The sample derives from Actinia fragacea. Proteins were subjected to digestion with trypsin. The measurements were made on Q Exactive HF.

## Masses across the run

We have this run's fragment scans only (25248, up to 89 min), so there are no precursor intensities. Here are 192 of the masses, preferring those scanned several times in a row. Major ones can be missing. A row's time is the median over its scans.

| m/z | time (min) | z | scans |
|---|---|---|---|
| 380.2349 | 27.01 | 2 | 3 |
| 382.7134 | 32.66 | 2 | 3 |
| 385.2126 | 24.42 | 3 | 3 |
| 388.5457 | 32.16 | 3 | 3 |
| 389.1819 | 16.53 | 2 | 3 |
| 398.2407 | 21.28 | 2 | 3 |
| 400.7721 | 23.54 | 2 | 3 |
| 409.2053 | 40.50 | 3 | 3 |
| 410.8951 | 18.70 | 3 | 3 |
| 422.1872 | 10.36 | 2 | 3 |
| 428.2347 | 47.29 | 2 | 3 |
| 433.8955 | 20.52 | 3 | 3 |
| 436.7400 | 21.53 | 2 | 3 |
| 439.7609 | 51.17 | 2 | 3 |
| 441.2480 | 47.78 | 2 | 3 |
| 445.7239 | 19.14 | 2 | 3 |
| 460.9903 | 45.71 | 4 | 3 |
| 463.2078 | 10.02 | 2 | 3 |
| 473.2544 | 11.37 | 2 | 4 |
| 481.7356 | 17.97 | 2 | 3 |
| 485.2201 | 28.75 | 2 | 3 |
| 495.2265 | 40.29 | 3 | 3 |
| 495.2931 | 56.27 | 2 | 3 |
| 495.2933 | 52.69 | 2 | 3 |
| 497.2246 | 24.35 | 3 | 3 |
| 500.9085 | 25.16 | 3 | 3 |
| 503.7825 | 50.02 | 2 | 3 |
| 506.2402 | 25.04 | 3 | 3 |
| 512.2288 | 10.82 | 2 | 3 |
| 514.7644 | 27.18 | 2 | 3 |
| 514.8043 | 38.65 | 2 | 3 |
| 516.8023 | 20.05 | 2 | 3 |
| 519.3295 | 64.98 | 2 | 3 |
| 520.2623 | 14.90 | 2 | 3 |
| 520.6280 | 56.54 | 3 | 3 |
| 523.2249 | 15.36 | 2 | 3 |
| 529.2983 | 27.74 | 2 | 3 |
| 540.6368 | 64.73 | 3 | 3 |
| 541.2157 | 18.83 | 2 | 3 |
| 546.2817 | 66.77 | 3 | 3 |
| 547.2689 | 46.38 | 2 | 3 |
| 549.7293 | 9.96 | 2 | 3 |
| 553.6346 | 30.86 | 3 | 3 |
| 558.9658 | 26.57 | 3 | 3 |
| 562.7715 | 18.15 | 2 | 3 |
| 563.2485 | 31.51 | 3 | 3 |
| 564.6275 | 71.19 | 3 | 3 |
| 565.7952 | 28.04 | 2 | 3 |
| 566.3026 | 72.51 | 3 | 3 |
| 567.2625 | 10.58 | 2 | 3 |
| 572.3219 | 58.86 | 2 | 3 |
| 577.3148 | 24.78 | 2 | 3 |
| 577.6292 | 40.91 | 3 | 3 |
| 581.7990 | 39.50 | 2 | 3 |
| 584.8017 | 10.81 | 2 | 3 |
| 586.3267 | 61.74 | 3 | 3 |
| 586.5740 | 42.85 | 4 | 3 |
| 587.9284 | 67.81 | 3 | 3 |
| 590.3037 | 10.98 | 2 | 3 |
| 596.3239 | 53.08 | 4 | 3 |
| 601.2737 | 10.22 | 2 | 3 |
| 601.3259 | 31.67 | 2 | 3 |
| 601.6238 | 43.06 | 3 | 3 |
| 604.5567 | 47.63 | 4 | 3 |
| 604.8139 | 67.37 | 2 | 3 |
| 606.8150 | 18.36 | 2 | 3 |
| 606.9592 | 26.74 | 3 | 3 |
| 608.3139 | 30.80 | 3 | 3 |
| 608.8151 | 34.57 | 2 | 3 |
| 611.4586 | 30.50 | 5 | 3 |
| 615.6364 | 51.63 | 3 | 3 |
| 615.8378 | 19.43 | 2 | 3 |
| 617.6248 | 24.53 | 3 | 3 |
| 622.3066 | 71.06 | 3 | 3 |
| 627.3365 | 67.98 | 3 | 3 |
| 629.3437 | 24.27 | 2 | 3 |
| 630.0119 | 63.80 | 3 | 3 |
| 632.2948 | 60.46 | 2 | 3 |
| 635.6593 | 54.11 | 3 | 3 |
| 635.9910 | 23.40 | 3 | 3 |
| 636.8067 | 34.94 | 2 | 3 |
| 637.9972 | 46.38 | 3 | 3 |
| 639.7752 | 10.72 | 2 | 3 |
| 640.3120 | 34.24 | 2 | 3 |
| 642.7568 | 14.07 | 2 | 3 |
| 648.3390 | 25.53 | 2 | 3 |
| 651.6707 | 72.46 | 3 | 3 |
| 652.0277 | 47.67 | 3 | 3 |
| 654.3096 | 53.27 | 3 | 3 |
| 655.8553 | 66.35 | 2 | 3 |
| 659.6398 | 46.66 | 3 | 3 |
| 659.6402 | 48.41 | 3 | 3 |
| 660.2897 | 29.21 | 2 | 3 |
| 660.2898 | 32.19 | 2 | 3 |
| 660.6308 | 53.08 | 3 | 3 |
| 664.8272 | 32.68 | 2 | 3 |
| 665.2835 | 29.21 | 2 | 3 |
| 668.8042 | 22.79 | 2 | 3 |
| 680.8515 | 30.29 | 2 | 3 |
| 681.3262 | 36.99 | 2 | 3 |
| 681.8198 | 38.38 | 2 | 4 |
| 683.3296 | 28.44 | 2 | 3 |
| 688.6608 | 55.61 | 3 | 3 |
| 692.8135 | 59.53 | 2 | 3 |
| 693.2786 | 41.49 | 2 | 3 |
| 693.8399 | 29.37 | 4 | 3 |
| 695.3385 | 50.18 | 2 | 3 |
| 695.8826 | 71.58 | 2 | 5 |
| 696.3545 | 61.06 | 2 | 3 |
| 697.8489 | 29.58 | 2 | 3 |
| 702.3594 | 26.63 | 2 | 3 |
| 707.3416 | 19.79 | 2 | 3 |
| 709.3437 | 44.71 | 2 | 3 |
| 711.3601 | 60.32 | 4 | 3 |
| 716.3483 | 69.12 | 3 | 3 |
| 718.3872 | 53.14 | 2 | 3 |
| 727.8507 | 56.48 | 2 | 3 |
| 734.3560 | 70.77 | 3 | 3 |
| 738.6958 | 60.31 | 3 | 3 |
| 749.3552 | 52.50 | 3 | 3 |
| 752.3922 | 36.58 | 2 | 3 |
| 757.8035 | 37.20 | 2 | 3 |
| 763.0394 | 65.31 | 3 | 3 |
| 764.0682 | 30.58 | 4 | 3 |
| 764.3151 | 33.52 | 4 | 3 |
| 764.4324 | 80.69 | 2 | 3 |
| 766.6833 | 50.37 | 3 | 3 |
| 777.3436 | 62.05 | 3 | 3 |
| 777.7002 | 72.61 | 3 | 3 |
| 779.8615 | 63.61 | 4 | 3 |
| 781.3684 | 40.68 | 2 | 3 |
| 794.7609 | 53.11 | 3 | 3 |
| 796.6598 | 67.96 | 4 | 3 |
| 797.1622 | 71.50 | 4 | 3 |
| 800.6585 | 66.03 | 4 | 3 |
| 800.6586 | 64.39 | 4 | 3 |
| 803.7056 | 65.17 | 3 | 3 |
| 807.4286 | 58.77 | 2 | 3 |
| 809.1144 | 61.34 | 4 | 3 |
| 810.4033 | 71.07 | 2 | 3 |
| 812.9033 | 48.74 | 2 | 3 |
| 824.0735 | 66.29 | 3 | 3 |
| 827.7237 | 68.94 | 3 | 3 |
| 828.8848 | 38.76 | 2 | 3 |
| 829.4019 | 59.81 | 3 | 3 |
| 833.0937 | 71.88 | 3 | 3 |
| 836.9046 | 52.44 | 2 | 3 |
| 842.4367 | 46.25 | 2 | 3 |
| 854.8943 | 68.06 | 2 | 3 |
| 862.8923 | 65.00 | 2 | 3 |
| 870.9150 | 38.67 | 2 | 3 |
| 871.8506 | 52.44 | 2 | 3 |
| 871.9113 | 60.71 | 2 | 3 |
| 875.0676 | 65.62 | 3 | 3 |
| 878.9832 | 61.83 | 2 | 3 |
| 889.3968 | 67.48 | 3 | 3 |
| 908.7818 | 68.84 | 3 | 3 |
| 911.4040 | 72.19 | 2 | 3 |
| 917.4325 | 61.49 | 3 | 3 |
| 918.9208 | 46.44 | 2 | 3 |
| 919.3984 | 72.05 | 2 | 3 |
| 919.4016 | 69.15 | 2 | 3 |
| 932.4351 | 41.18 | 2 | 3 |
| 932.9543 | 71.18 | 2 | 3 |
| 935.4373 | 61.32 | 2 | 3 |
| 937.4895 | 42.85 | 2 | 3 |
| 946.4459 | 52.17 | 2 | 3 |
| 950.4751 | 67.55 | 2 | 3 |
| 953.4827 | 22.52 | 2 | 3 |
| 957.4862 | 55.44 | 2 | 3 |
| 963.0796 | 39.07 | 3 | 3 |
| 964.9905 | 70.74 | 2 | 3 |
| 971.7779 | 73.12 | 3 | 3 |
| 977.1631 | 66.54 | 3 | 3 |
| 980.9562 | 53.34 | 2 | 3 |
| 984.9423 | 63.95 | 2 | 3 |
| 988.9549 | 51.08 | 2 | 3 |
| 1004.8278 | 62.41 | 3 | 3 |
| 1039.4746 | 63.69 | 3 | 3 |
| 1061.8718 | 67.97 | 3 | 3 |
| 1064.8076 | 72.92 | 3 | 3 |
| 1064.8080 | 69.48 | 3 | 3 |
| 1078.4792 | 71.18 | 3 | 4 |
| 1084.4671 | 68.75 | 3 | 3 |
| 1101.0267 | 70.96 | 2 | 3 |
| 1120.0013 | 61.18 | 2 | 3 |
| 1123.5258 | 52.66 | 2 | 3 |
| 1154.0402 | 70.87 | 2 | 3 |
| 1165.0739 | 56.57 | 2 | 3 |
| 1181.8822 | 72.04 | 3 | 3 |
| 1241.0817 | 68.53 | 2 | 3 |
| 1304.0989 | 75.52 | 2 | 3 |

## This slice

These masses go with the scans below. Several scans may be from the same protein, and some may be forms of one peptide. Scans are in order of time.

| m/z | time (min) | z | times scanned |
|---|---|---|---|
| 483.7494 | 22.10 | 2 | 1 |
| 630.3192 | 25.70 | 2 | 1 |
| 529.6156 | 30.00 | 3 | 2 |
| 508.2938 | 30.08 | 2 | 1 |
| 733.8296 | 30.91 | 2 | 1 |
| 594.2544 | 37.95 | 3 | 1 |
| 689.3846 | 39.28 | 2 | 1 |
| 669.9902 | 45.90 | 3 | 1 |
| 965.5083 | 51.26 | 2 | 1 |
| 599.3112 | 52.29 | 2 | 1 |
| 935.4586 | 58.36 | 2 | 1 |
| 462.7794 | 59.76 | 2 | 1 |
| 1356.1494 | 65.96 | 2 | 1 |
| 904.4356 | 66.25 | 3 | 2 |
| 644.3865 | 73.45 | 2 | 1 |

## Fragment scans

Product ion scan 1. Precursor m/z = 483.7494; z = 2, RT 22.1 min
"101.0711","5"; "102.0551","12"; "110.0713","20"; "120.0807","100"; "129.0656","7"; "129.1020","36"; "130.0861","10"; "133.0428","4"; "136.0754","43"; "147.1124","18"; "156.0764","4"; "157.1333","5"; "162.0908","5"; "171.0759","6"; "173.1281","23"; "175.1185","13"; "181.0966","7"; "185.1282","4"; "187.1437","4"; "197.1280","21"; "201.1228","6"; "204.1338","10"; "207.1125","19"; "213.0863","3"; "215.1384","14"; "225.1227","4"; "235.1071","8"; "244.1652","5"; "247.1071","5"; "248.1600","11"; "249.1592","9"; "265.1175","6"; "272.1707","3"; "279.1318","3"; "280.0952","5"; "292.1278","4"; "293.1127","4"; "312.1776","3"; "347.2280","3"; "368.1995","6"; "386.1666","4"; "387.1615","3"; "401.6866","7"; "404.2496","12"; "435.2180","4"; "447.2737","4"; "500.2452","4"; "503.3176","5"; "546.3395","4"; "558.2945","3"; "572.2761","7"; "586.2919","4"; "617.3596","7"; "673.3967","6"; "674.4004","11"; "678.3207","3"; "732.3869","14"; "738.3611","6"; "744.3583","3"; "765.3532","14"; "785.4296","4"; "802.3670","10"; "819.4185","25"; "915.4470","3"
Suggested sequence: FSDNVGVTK
ID confidence: confident
Fragment matches: {"F immonium": 120.08, "y1-H2O": 129.10, "y8": 819.42, "a2": 207.11, "y1": 147.11, "y7": 732.39, "y4": 404.25, "y2": 248.16, "b8-H2O": 802.37, "y1-NH3": 130.09, "b2": 235.11, "y6": 617.36, "y5": 503.32, "internal DNVG": 386.17, "y3": 347.23}

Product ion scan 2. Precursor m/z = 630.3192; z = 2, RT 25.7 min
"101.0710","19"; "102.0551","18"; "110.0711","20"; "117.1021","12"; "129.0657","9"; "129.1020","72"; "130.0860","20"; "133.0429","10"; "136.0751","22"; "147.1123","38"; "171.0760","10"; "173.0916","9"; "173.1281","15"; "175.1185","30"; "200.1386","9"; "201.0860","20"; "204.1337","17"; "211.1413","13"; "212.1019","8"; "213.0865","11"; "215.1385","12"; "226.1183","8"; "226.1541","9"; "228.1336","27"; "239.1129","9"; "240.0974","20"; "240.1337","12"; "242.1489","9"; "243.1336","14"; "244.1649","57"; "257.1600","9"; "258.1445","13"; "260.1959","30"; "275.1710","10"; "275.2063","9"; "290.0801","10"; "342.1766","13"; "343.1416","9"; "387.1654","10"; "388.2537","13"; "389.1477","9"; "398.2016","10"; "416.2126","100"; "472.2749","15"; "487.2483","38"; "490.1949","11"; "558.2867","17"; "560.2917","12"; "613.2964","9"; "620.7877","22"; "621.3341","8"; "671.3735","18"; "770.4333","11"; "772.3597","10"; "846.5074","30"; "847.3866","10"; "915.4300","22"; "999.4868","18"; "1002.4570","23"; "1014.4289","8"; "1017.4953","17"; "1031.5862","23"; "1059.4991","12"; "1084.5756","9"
Suggested sequence: VTC[+57.0215]EVLAPNEK
ID confidence: confident
Fragment matches: {"y1-H2O": 129.10, "y1": 147.11, "y4": 487.25, "y1-NH3": 130.09, "E immonium": 102.06, "y6": 671.37, "y5": 558.29, "a2": 173.13, "y2-H2O": 258.14, "y9": 1059.50, "b4": 490.19, "y7": 770.43, "C(cam) immonium": 133.04, "b3-H2O": 343.14}

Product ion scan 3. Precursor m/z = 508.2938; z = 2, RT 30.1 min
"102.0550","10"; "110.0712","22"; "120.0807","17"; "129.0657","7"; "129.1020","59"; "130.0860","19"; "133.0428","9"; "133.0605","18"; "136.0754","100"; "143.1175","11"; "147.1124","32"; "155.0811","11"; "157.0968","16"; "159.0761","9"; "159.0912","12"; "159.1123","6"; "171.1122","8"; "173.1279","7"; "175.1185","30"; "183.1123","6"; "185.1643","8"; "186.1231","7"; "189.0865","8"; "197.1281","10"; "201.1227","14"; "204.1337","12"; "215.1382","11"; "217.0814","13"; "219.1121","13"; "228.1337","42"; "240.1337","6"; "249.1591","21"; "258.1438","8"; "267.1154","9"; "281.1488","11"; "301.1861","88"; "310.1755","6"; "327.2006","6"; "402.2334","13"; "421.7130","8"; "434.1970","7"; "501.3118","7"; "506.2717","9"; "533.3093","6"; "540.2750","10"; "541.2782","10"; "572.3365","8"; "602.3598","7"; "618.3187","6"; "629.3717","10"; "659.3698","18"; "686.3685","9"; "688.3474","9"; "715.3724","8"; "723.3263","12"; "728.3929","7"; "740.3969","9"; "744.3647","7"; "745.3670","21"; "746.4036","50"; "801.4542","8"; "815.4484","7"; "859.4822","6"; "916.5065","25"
Suggested sequence: VGISSGLTPGK
ID confidence: confident
Fragment matches: {"y3": 301.19, "a2": 129.10, "y8": 746.40, "y1": 147.11, "y10": 916.51, "y5-H2O²⁺": 249.16, "y1-NH3": 130.09, "y7": 659.37, "b2": 157.10, "y4": 402.23, "y2": 204.13, "y6": 572.34, "internal GIS": 258.14, "y8-H2O": 728.39, "y2-H2O": 186.12, "internal GIS-H2O": 240.13, "y9": 859.48}

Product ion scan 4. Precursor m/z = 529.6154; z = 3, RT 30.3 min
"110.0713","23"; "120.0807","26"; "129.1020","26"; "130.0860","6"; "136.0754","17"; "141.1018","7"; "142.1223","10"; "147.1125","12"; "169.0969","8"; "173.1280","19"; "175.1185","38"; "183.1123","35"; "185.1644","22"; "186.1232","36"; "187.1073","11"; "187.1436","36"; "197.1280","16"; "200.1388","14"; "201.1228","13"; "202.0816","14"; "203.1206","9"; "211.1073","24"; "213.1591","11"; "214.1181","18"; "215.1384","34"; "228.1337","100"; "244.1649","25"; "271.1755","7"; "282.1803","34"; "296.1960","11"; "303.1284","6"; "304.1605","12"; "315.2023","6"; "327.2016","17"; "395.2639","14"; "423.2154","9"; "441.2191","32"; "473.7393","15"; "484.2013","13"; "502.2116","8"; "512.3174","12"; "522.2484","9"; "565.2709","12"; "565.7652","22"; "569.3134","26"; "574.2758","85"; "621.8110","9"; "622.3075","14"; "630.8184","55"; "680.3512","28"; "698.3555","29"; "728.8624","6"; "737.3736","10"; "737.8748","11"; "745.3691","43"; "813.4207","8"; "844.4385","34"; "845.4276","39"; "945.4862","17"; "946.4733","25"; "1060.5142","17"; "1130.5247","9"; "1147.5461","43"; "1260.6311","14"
Suggested sequence: unidentified

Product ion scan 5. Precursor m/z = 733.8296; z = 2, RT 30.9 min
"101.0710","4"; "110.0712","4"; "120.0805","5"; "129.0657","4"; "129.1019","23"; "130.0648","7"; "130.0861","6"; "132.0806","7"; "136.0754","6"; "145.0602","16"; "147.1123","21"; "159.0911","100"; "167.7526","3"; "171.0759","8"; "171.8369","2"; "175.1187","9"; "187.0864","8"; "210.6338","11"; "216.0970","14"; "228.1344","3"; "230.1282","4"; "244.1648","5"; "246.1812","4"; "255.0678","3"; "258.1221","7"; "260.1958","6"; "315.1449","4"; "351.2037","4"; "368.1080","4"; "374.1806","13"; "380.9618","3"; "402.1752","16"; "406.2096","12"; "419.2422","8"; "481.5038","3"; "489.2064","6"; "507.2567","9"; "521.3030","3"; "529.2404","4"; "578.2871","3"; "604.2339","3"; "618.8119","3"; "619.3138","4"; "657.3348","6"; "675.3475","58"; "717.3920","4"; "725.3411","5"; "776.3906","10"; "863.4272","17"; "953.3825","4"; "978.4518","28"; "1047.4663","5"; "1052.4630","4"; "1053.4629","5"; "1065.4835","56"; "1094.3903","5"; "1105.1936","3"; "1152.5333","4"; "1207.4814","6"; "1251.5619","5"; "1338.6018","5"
Suggested sequence: SGAWSN[+0.9840]STPATC[+57.0215]VK
ID confidence: confident
Fragment matches: {"W immonium": 159.09, "y6": 675.35, "y10": 1065.48, "y9": 978.45, "y1-H2O": 129.10, "y1": 147.11, "y8": 863.43, "b2": 145.06, "b4": 402.18, "b3": 216.10, "a4": 374.18, "y3": 406.21, "y7": 776.39, "y4": 507.26, "internal AW": 258.12, "y1-NH3": 130.09, "b5": 489.21, "y6-H2O": 657.33, "y10-H2O": 1047.47, "y11": 1251.56, "internal GA-CO": 101.07, "internal PATC[+57.0215]V": 529.24, "internal AW-CO": 230.13, "y2": 246.18, "internal GAW": 315.14, "internal GA": 129.07, "b6": 604.23}

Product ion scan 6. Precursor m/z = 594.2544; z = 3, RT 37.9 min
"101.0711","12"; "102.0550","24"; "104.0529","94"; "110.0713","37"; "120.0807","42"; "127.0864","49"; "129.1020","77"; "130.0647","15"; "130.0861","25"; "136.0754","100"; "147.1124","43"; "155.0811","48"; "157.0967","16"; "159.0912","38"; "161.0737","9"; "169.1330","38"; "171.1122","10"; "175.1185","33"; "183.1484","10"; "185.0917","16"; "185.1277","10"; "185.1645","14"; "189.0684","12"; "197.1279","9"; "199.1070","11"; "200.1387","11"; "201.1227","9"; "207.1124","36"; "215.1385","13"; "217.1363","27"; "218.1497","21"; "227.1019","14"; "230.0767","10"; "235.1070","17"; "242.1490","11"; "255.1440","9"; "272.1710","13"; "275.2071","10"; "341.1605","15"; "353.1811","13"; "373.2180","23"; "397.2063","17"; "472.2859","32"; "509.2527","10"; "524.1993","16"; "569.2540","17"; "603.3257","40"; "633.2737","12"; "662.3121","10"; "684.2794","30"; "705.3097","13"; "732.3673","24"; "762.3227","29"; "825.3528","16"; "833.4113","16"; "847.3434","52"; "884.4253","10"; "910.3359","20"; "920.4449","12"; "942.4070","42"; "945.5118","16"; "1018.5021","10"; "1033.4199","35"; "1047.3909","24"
Suggested sequence: MGDGLFLHC[+57.0215]C[+57.0215]NEEAK
ID confidence: probable
Fragment matches: {"M immonium": 104.05, "y1-H2O": 129.10, "y1": 147.11, "F immonium": 120.08, "H immonium": 110.07, "y1-NH3": 130.09, "y8": 1047.39, "E immonium": 102.06, "y2": 218.15, "y7": 910.34, "y8²⁺": 524.20, "y14²⁺": 825.35, "b2": 189.07, "y2-H2O": 200.14, "internal GDG": 230.08, "y2-NH3": 201.12, "a2": 161.07}

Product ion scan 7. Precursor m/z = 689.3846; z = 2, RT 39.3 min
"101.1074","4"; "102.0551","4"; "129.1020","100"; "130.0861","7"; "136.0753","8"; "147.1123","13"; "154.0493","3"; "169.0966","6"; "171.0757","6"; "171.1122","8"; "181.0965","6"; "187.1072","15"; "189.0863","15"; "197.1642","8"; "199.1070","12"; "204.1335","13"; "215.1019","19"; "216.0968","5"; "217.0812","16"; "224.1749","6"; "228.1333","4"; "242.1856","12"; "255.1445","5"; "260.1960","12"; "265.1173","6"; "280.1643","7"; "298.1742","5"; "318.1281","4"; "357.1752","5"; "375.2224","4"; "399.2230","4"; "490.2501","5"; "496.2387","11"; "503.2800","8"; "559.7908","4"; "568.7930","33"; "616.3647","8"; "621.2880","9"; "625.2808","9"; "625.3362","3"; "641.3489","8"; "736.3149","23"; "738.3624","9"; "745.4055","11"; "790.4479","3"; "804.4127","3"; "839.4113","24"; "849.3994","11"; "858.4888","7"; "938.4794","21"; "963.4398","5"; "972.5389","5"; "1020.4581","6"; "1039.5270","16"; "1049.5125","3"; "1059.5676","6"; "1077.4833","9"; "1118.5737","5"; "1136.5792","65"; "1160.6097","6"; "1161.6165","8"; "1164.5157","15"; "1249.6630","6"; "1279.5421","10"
Suggested sequence: KLPTVTLEYEGK
ID confidence: confident
Fragment matches: {"y1-H2O": 129.10, "y10": 1136.58, "y10²⁺": 568.79, "y7": 839.41, "y8": 938.48, "y9": 1039.53, "y2-NH3": 187.11, "y2": 204.13, "y1": 147.11, "b2": 242.19, "y4": 496.24, "y6": 738.36, "y5": 625.28, "Y immonium": 136.08, "internal PTVTLE": 641.35, "y1-NH3": 130.09, "internal PTV-H2O": 280.16, "b2-H2O": 224.17, "y11": 1249.66, "y10-H2O": 1118.57, "internal PTV": 298.17, "E immonium": 102.06, "internal PTVT": 399.22, "a1": 101.11, "y10-H2O²⁺": 559.79, "y11²⁺": 625.34}

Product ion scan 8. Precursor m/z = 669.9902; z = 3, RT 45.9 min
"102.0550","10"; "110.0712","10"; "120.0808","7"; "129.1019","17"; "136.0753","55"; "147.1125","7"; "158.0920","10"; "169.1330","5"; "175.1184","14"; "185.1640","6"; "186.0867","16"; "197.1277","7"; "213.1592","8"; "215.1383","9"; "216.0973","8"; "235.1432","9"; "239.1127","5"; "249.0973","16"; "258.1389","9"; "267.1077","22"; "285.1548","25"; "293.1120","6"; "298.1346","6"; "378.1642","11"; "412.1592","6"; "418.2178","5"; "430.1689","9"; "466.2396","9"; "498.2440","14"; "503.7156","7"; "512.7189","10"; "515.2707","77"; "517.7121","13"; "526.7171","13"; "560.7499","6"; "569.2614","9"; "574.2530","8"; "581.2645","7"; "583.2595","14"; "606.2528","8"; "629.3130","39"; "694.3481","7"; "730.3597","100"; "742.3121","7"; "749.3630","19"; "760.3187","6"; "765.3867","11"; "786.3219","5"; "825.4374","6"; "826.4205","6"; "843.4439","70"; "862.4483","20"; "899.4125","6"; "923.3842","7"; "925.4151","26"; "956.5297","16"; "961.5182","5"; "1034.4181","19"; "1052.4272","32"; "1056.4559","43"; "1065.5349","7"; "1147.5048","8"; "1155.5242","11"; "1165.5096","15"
Suggested sequence: EHYRSSYEILTNPGWR
ID confidence: probable
Fragment matches: {"y6": 730.36, "y4": 515.27, "y7": 843.44, "Y immonium": 136.08, "y5": 629.31, "b2": 267.11, "b8-H2O": 1034.42, "b2-H2O": 249.10, "y8": 956.53, "y4-NH3": 498.24, "y1": 175.12, "b9²⁺": 583.26, "b8-H2O²⁺": 517.71, "b8²⁺": 526.72, "y1-NH3": 158.09, "H immonium": 110.07, "a1": 102.06, "b3": 430.17, "y4²⁺": 258.14, "internal LT": 215.14, "internal TN": 216.10, "b9-H2O": 1147.50, "b9-H2O²⁺": 574.25, "internal LT-H2O": 197.13, "y7-H2O": 825.44, "y7-NH3": 826.42, "b3-H2O": 412.16, "internal YE": 293.11, "a2": 239.11, "y3": 418.22}

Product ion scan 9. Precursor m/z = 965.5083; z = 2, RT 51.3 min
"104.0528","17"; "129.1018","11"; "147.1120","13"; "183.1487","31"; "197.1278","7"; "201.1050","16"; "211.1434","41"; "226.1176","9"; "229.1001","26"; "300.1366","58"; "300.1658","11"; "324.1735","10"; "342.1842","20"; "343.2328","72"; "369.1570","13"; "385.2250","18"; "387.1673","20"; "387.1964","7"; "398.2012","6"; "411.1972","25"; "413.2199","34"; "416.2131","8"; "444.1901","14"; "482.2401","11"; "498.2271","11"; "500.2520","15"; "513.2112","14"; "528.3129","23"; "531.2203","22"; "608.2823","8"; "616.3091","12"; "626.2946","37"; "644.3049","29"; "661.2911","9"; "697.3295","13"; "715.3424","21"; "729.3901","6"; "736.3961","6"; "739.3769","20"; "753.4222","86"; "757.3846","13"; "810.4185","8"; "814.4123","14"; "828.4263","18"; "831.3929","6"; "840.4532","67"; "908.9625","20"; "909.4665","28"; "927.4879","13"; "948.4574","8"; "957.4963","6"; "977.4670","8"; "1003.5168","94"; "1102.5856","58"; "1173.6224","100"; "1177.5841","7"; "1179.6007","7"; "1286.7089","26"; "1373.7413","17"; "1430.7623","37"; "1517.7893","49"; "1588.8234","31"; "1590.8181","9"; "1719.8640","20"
Suggested sequence: IPMASGSIAVYSPQGQPVK
ID confidence: likely
Fragment matches: {"y11": 1173.62, "y9": 1003.52, "y7": 753.42, "y3": 343.23, "y8": 840.45, "internal PMA": 300.14, "y10": 1102.59, "y15": 1517.79, "b2": 211.14, "b7-H2O": 626.29, "y14": 1430.76, "b4": 413.22, "y16": 1588.82, "a2": 183.15, "b7": 644.30, "y18²⁺ isotope": 909.47, "internal PM": 229.10, "y12": 1286.71, "internal PQGQ": 411.20, "y5": 528.31, "internal PMASGS": 531.22, "b3": 342.18, "b8-H2O": 739.38, "y18²⁺": 908.96, "y17": 1719.86, "internal PMAS": 387.17, "b9": 828.43, "a4": 385.23, "M immonium": 104.05, "y13": 1373.74, "internal PM-CO": 201.11, "b5": 500.25, "internal PMASG": 444.19, "y1": 147.11, "b10": 927.49, "b8": 757.38, "a7": 616.31, "y1-H2O": 129.10, "b5-H2O": 482.24, "b3-H2O": 324.17, "internal PQ": 226.12, "b9-H2O": 810.42, "internal PV": 197.13, "b12": 1177.58, "y7-NH3": 736.40, "a8": 729.39}

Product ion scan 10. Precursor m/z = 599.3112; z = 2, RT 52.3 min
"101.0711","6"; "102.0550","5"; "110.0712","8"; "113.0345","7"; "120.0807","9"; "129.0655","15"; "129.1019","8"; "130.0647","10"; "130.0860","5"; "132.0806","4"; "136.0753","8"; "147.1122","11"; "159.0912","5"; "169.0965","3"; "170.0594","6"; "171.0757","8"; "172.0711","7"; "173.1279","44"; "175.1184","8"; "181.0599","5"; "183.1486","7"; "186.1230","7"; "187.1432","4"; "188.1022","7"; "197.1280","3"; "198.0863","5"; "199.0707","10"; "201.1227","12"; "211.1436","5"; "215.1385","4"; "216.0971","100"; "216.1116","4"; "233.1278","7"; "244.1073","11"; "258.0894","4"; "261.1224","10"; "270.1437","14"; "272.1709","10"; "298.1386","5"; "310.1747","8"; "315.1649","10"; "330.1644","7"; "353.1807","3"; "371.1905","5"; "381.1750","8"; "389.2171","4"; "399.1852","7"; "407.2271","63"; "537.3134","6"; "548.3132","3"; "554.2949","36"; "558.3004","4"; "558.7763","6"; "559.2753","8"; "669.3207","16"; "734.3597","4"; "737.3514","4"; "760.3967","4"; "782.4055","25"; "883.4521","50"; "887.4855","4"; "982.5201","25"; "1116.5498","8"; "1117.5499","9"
Suggested sequence: TNVTLDFPYK
ID confidence: confident
Fragment matches: {"b2": 216.10, "y3": 407.23, "y7": 883.45, "internal VT-CO": 173.13, "y4": 554.29, "y6": 782.41, "y8": 982.52, "y5": 669.32, "internal VT": 201.12, "y1": 147.11, "b3": 315.16, "internal PY": 261.12, "b2-NH3": 199.07, "F immonium": 120.08, "y1-H2O": 129.10, "y2": 310.17, "Y immonium": 136.08, "internal PY-CO": 233.13, "b4-NH3": 399.19, "a2": 188.10, "internal TLD": 330.16, "y1-NH3": 130.09, "b2-H2O": 198.09, "b3-NH3": 298.14, "internal TL-CO": 187.14, "internal TL": 215.14, "y3-H2O": 389.22, "internal TL-H2O": 197.13}

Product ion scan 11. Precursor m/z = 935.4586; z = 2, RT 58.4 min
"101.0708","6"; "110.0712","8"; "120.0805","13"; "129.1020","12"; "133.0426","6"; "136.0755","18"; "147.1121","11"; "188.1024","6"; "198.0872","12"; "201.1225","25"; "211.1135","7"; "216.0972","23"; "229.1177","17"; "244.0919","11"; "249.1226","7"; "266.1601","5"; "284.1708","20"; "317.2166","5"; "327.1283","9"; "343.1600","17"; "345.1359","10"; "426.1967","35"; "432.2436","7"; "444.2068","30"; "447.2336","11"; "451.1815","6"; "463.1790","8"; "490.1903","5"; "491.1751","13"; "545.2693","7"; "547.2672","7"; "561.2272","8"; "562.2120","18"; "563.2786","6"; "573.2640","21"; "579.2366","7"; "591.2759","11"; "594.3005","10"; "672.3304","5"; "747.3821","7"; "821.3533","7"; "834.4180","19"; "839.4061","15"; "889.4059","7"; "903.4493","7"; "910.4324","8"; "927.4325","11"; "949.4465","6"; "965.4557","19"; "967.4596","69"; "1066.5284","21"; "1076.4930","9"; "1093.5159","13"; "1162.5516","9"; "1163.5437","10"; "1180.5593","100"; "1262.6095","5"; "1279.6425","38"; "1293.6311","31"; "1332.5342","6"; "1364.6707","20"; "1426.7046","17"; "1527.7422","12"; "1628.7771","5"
Suggested sequence: DINTFVNVGAGSTFYHK
ID confidence: confident
Fragment matches: {"y11": 1180.56, "y9": 967.46, "y12": 1279.64, "b4-H2O": 426.20, "b4": 444.21, "a2": 201.12, "internal NT": 216.10, "b5-H2O": 573.26, "y10": 1066.53, "y2": 284.17, "Y immonium": 136.08, "b2": 229.12, "y13": 1426.70, "b3": 343.16, "y7": 839.41, "F immonium": 120.08, "internal NT-H2O": 198.09, "y14": 1527.74, "y1-H2O": 129.10, "b5": 591.28, "y3": 447.23, "y1": 147.11, "y11-NH3": 1163.54, "y4": 594.30, "y11-H2O": 1162.55, "y8": 910.43, "H immonium": 110.07, "internal TF": 249.12, "b8": 903.45, "a5": 563.28, "y9-H2O": 949.45, "internal NT-CO": 188.10, "y2-H2O": 266.16, "b6-H2O": 672.33, "y12-NH3": 1262.61}

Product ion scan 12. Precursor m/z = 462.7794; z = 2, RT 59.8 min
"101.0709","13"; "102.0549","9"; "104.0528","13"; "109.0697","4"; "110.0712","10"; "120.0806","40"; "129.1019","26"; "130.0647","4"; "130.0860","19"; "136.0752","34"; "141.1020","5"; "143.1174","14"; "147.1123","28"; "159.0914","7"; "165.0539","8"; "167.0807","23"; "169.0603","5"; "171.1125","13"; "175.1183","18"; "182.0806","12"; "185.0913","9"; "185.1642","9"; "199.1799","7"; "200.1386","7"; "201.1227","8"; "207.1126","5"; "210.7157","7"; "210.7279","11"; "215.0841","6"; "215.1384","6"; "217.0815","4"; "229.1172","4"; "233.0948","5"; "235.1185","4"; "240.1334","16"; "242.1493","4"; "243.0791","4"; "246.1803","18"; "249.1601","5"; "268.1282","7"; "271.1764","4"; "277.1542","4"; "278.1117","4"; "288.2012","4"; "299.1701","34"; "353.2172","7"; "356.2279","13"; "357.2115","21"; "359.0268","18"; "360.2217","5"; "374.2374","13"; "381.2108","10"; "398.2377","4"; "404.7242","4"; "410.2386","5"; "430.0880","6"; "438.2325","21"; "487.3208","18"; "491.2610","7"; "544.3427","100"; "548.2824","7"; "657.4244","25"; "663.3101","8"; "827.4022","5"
Suggested sequence: [-17.0265]-QGVLGIQVK
ID confidence: confident
Fragment matches: {"y5": 544.34, "internal GIQ": 299.17, "y1": 147.11, "y1-H2O": 129.10, "y6": 657.42, "b5": 438.23, "y3-NH3": 357.21, "y1-NH3": 130.09, "y4": 487.32, "y2": 246.18, "a3": 240.13, "y3": 374.24, "Q immonium": 101.07, "y3-H2O": 356.23, "b4": 381.21, "b3": 268.13, "a4": 353.22, "b2": 169.06, "a5": 410.24, "internal GIQV": 398.24}

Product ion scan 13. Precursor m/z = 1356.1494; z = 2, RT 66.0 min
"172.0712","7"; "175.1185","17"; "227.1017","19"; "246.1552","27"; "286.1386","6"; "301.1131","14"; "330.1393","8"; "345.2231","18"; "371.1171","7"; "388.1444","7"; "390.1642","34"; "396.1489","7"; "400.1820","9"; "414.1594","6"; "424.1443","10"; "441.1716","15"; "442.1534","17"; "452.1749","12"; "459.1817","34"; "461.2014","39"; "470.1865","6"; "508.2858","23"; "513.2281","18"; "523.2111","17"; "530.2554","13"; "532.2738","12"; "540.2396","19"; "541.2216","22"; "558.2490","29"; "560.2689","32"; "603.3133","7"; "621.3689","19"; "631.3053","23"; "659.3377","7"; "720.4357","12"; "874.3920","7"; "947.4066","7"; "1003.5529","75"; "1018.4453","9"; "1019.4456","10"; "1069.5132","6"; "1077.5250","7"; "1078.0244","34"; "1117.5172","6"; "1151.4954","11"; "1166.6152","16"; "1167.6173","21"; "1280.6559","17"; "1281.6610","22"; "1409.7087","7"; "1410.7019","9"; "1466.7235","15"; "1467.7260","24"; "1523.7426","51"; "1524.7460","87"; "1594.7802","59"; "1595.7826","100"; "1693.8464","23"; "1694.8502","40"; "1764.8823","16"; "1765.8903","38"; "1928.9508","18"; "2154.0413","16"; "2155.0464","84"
Suggested sequence: ASN[+0.9840]GQVPEYAVAGGENYPGEVLYVAR
ID confidence: likely
Lower-ranked matches: ASNGQ[+0.9840]VPEYAVAGGENYPGEVLYVAR (unlikely)
Same sequence; the site is what is uncertain.
Fragment matches under the best match: {"y15 isotope": 1595.78, "y14 isotope": 1524.75, "y9": 1003.55, "y15": 1594.78, "y14": 1523.74, "y16 isotope": 1694.85, "internal PEYA": 461.20, "b5": 459.18, "internal PEY": 390.16, "internal PEYAV": 560.27, "b6": 558.25, "y2": 246.16, "y13 isotope": 1467.73, "internal PEYAVA": 631.31, "y4": 508.29, "y16": 1693.85, "b6-NH3": 541.22, "y11 isotope": 1281.66, "y10 isotope": 1167.62, "b6-H2O": 540.24, "y5": 621.37, "internal PE": 227.10, "y3": 345.22, "y11": 1280.66, "y1": 175.12, "b5-NH3": 442.15, "y17": 1764.88, "y20": 2154.04, "y10": 1166.62, "b5-H2O": 441.17, "y13": 1466.72, "internal N[+0.9840]GQ": 301.11, "a6": 530.26, "y6": 720.44, "b10 isotope": 1019.45, "y12 isotope": 1410.70, "b10": 1018.45, "internal N[+0.9840]GQV": 400.18, "y12": 1409.71, "y20²⁺": 1077.53, "internal PGEVLY": 659.34, "b9": 947.41, "internal SN[+0.9840]GQ": 388.14, "b11": 1117.52, "internal GEV": 286.14}

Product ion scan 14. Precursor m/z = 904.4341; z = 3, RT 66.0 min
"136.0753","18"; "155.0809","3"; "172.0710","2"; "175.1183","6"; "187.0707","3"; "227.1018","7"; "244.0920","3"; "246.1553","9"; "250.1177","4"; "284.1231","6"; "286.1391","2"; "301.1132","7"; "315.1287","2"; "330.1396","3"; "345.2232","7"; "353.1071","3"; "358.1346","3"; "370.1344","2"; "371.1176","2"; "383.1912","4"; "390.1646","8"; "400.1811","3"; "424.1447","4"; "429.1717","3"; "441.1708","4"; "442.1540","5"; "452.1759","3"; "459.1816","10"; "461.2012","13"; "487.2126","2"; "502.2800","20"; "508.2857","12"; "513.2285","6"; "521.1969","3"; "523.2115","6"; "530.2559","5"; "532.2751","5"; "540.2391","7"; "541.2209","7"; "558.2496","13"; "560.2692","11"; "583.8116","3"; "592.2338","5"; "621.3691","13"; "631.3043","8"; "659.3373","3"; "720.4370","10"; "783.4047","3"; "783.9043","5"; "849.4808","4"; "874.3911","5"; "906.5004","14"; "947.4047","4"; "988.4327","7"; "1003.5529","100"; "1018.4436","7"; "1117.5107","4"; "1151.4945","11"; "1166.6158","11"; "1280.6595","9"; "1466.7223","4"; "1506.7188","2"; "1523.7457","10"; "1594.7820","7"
Suggested sequence: ASN[+0.9840]GQVPEYAVAGGENYPGEVLYVAR
ID confidence: likely
Lower-ranked matches: ASNGQ[+0.9840]VPEYAVAGGENYPGEVLYVAR (unlikely)
Same sequence; the site is what is uncertain.
Fragment matches under the best match: {"y9": 1003.55, "y9²⁺": 502.28, "Y immonium": 136.08, "y8": 906.50, "internal PEYA": 461.20, "y5": 621.37, "b6": 558.25, "y4": 508.29, "internal PEYAV": 560.27, "y10": 1166.62, "b5": 459.18, "y14": 1523.75, "y6": 720.44, "y11": 1280.66, "y2": 246.16, "internal PEY": 390.16, "internal PEYAVA": 631.30, "y15": 1594.78, "y3": 345.22, "internal N[+0.9840]GQ": 301.11, "b6-H2O": 540.24, "b6-NH3": 541.22, "b10": 1018.44, "internal PE": 227.10, "internal PGE": 284.12, "y1": 175.12, "b5-NH3": 442.15, "a6": 530.26, "b5-H2O": 441.17, "b9": 947.40, "internal PGEV": 383.19, "y7": 849.48, "y13": 1466.72, "b11": 1117.51, "internal N[+0.9840]GQV": 400.18, "internal PGEVLY": 659.34, "y10²⁺": 583.81, "internal EN": 244.09, "internal PG": 155.08, "internal GE": 187.07, "internal GGEN": 358.13, "internal AGGE": 315.13, "y14-NH3": 1506.72, "internal GEV": 286.14}

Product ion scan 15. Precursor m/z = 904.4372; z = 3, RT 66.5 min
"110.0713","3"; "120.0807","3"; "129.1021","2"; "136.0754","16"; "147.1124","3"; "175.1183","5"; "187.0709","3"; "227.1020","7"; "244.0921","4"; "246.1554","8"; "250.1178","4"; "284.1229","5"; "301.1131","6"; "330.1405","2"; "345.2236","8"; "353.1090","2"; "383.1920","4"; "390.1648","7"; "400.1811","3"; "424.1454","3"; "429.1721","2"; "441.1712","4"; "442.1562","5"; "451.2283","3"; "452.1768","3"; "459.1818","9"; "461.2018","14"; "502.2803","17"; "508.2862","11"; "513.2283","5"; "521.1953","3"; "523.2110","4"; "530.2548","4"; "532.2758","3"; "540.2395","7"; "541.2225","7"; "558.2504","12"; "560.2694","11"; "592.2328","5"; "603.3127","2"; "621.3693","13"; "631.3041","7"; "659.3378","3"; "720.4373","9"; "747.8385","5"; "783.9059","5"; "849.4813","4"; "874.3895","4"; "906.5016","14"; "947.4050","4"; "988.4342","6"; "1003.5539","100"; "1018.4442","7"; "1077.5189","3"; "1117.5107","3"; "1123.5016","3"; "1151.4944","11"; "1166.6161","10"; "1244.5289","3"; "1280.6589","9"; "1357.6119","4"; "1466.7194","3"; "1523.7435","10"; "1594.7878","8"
Suggested sequence: ASN[+0.9840]GQVPEYAVAGGENYPGEVLYVAR
ID confidence: likely
Lower-ranked matches: ASNGQ[+0.9840]VPEYAVAGGENYPGEVLYVAR (unlikely)
Same sequence; the site is what is uncertain.
Fragment matches under the best match: {"y9": 1003.55, "y9²⁺": 502.28, "Y immonium": 136.08, "internal PEYA": 461.20, "y8": 906.50, "y5": 621.37, "b6": 558.25, "internal PEYAV": 560.27, "y4": 508.29, "y14": 1523.74, "y10": 1166.62, "y11": 1280.66, "y6": 720.44, "b5": 459.18, "y2": 246.16, "y15": 1594.79, "y3": 345.22, "internal PE": 227.10, "b6-H2O": 540.24, "b10": 1018.44, "internal PEYAVA": 631.30, "internal PEY": 390.16, "b6-NH3": 541.22, "internal N[+0.9840]GQ": 301.11, "internal PGE": 284.12, "b5-NH3": 442.16, "y1": 175.12, "internal PGEV": 383.19, "y7": 849.48, "b9": 947.41, "b5-H2O": 441.17, "a6": 530.25, "internal EN": 244.09, "y13": 1466.72, "y20²⁺": 1077.52, "internal GE": 187.07, "internal PGEVLY": 659.34, "b11": 1117.51, "internal N[+0.9840]GQV": 400.18}

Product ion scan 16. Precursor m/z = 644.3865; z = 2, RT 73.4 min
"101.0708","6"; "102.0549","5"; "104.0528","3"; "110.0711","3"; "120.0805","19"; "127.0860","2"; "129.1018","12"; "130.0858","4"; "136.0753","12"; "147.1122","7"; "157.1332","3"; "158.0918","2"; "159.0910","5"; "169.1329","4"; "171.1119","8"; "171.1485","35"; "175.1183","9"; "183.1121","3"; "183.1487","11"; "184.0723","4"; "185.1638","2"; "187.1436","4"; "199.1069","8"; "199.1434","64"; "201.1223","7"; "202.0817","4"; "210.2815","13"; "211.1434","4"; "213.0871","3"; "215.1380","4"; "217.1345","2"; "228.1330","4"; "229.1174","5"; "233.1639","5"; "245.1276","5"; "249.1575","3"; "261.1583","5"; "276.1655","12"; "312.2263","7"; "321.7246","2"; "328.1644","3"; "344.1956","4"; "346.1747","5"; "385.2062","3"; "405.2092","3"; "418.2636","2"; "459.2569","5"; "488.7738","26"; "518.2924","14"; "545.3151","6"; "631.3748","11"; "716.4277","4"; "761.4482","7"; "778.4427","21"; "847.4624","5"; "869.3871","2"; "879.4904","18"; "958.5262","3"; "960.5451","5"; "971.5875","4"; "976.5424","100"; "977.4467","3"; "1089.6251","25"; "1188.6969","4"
Suggested sequence: VVLPTFILETR
ID confidence: confident
Fragment matches: {"y8": 976.54, "b2": 199.14, "a2": 171.15, "y8²⁺": 488.77, "y9": 1089.63, "y6": 778.44, "F immonium": 120.08, "y7": 879.49, "y4": 518.29, "y2": 276.17, "internal LP-CO": 183.15, "y5": 631.37, "y1": 175.12, "internal PT": 199.11, "internal PT-CO": 171.11, "b3": 312.23, "y9²⁺": 545.32, "internal PTF": 346.17, "internal FI-CO": 233.16, "E immonium": 102.05, "internal LPTF": 459.26, "internal FI": 261.16, "internal LP": 211.14, "y10": 1188.70, "internal PTF-H2O": 328.16, "y3": 405.21, "y8-H2O": 958.53, "y1-NH3": 158.09}

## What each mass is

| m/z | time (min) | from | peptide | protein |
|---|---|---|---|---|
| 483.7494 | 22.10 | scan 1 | FSDNVGVTK | Sushi, von Willebrand factor type A, EGF and pentraxin domain-containing protein 1-like (A0A6P8HJ87) |
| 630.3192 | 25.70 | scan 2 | VTC[+57.0215]EVLAPNEK | Oxysterol-binding protein (A0A6P8IMF9) |
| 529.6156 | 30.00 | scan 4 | unlabelled | - |
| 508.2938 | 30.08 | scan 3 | VGISSGLTPGK | Natterin-4-like (A0A6P8IY19) |
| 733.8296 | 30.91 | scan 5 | SGAWSN[+0.9840]STPATC[+57.0215]VK | Sushi, von Willebrand factor type A, EGF and pentraxin domain-containing protein 1-like (A0A6P8HJ87) |
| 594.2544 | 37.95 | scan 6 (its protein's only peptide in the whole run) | MGDGLFLHC[+57.0215]C[+57.0215]NEEAK | Isocitrate dehydrogenase [NAD] subunit, mitochondrial (A0A6P8JAL6) (rests on one peptide) |
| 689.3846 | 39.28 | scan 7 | KLPTVTLEYEGK | Chloride intracellular channel exc-4-like (A0A6P8IYY3) |
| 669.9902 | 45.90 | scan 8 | EHYRSSYEILTNPGWR | Natterin-4-like (A0A6P8IY19) |
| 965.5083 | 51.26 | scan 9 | IPMASGSIAVYSPQGQPVK (uncertain) | - |
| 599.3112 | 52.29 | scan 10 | TNVTLDFPYK | Chloride intracellular channel exc-4-like (A0A6P8IYY3) |
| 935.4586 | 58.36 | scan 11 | DINTFVNVGAGSTFYHK | Chloride intracellular channel exc-4-like (A0A6P8IYY3) |
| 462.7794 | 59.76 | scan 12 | [-17.0265]-QGVLGIQVK | 40S ribosomal protein S3 (A0A6P8IHX1) |
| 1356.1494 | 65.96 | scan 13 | ASN[+0.9840]GQVPEYAVAGGENYPGEVLYVAR (site uncertain) | Natterin-4-like (A0A6P8IY19) |
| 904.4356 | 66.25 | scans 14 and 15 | ASN[+0.9840]GQVPEYAVAGGENYPGEVLYVAR (site uncertain) | Natterin-4-like (A0A6P8IY19) |
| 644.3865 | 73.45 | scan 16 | VVLPTFILETR | Oxysterol-binding protein (A0A6P8IMF9) |

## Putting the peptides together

- Scans 1 and 5: 2 peptides of Sushi, von Willebrand factor type A, EGF and pentraxin domain-containing protein 1-like (LOC116291845, A0A6P8HJ87, Actinia tenebrosa). These scans cover residues 349-362 and 475-483 of its 821 residues.
- Scans 2 and 16: 2 peptides of Oxysterol-binding protein (LOC116302763, A0A6P8IMF9, Actinia tenebrosa). These scans cover residues 430-440 and 645-655 of its 776 residues.
- Scans 3, 8, 13, 14 and 15: 3 peptides of Natterin-4-like (LOC116306141, A0A6P8IY19, Actinia tenebrosa). These scans cover residues 32-68 and 84-99 of its 204 residues.
- Scans 7, 10 and 11: 3 peptides of Chloride intracellular channel exc-4-like (LOC116305270, A0A6P8IYY3, Actinia tenebrosa). These scans cover residues 55-76 and 104-120 of its 254 residues.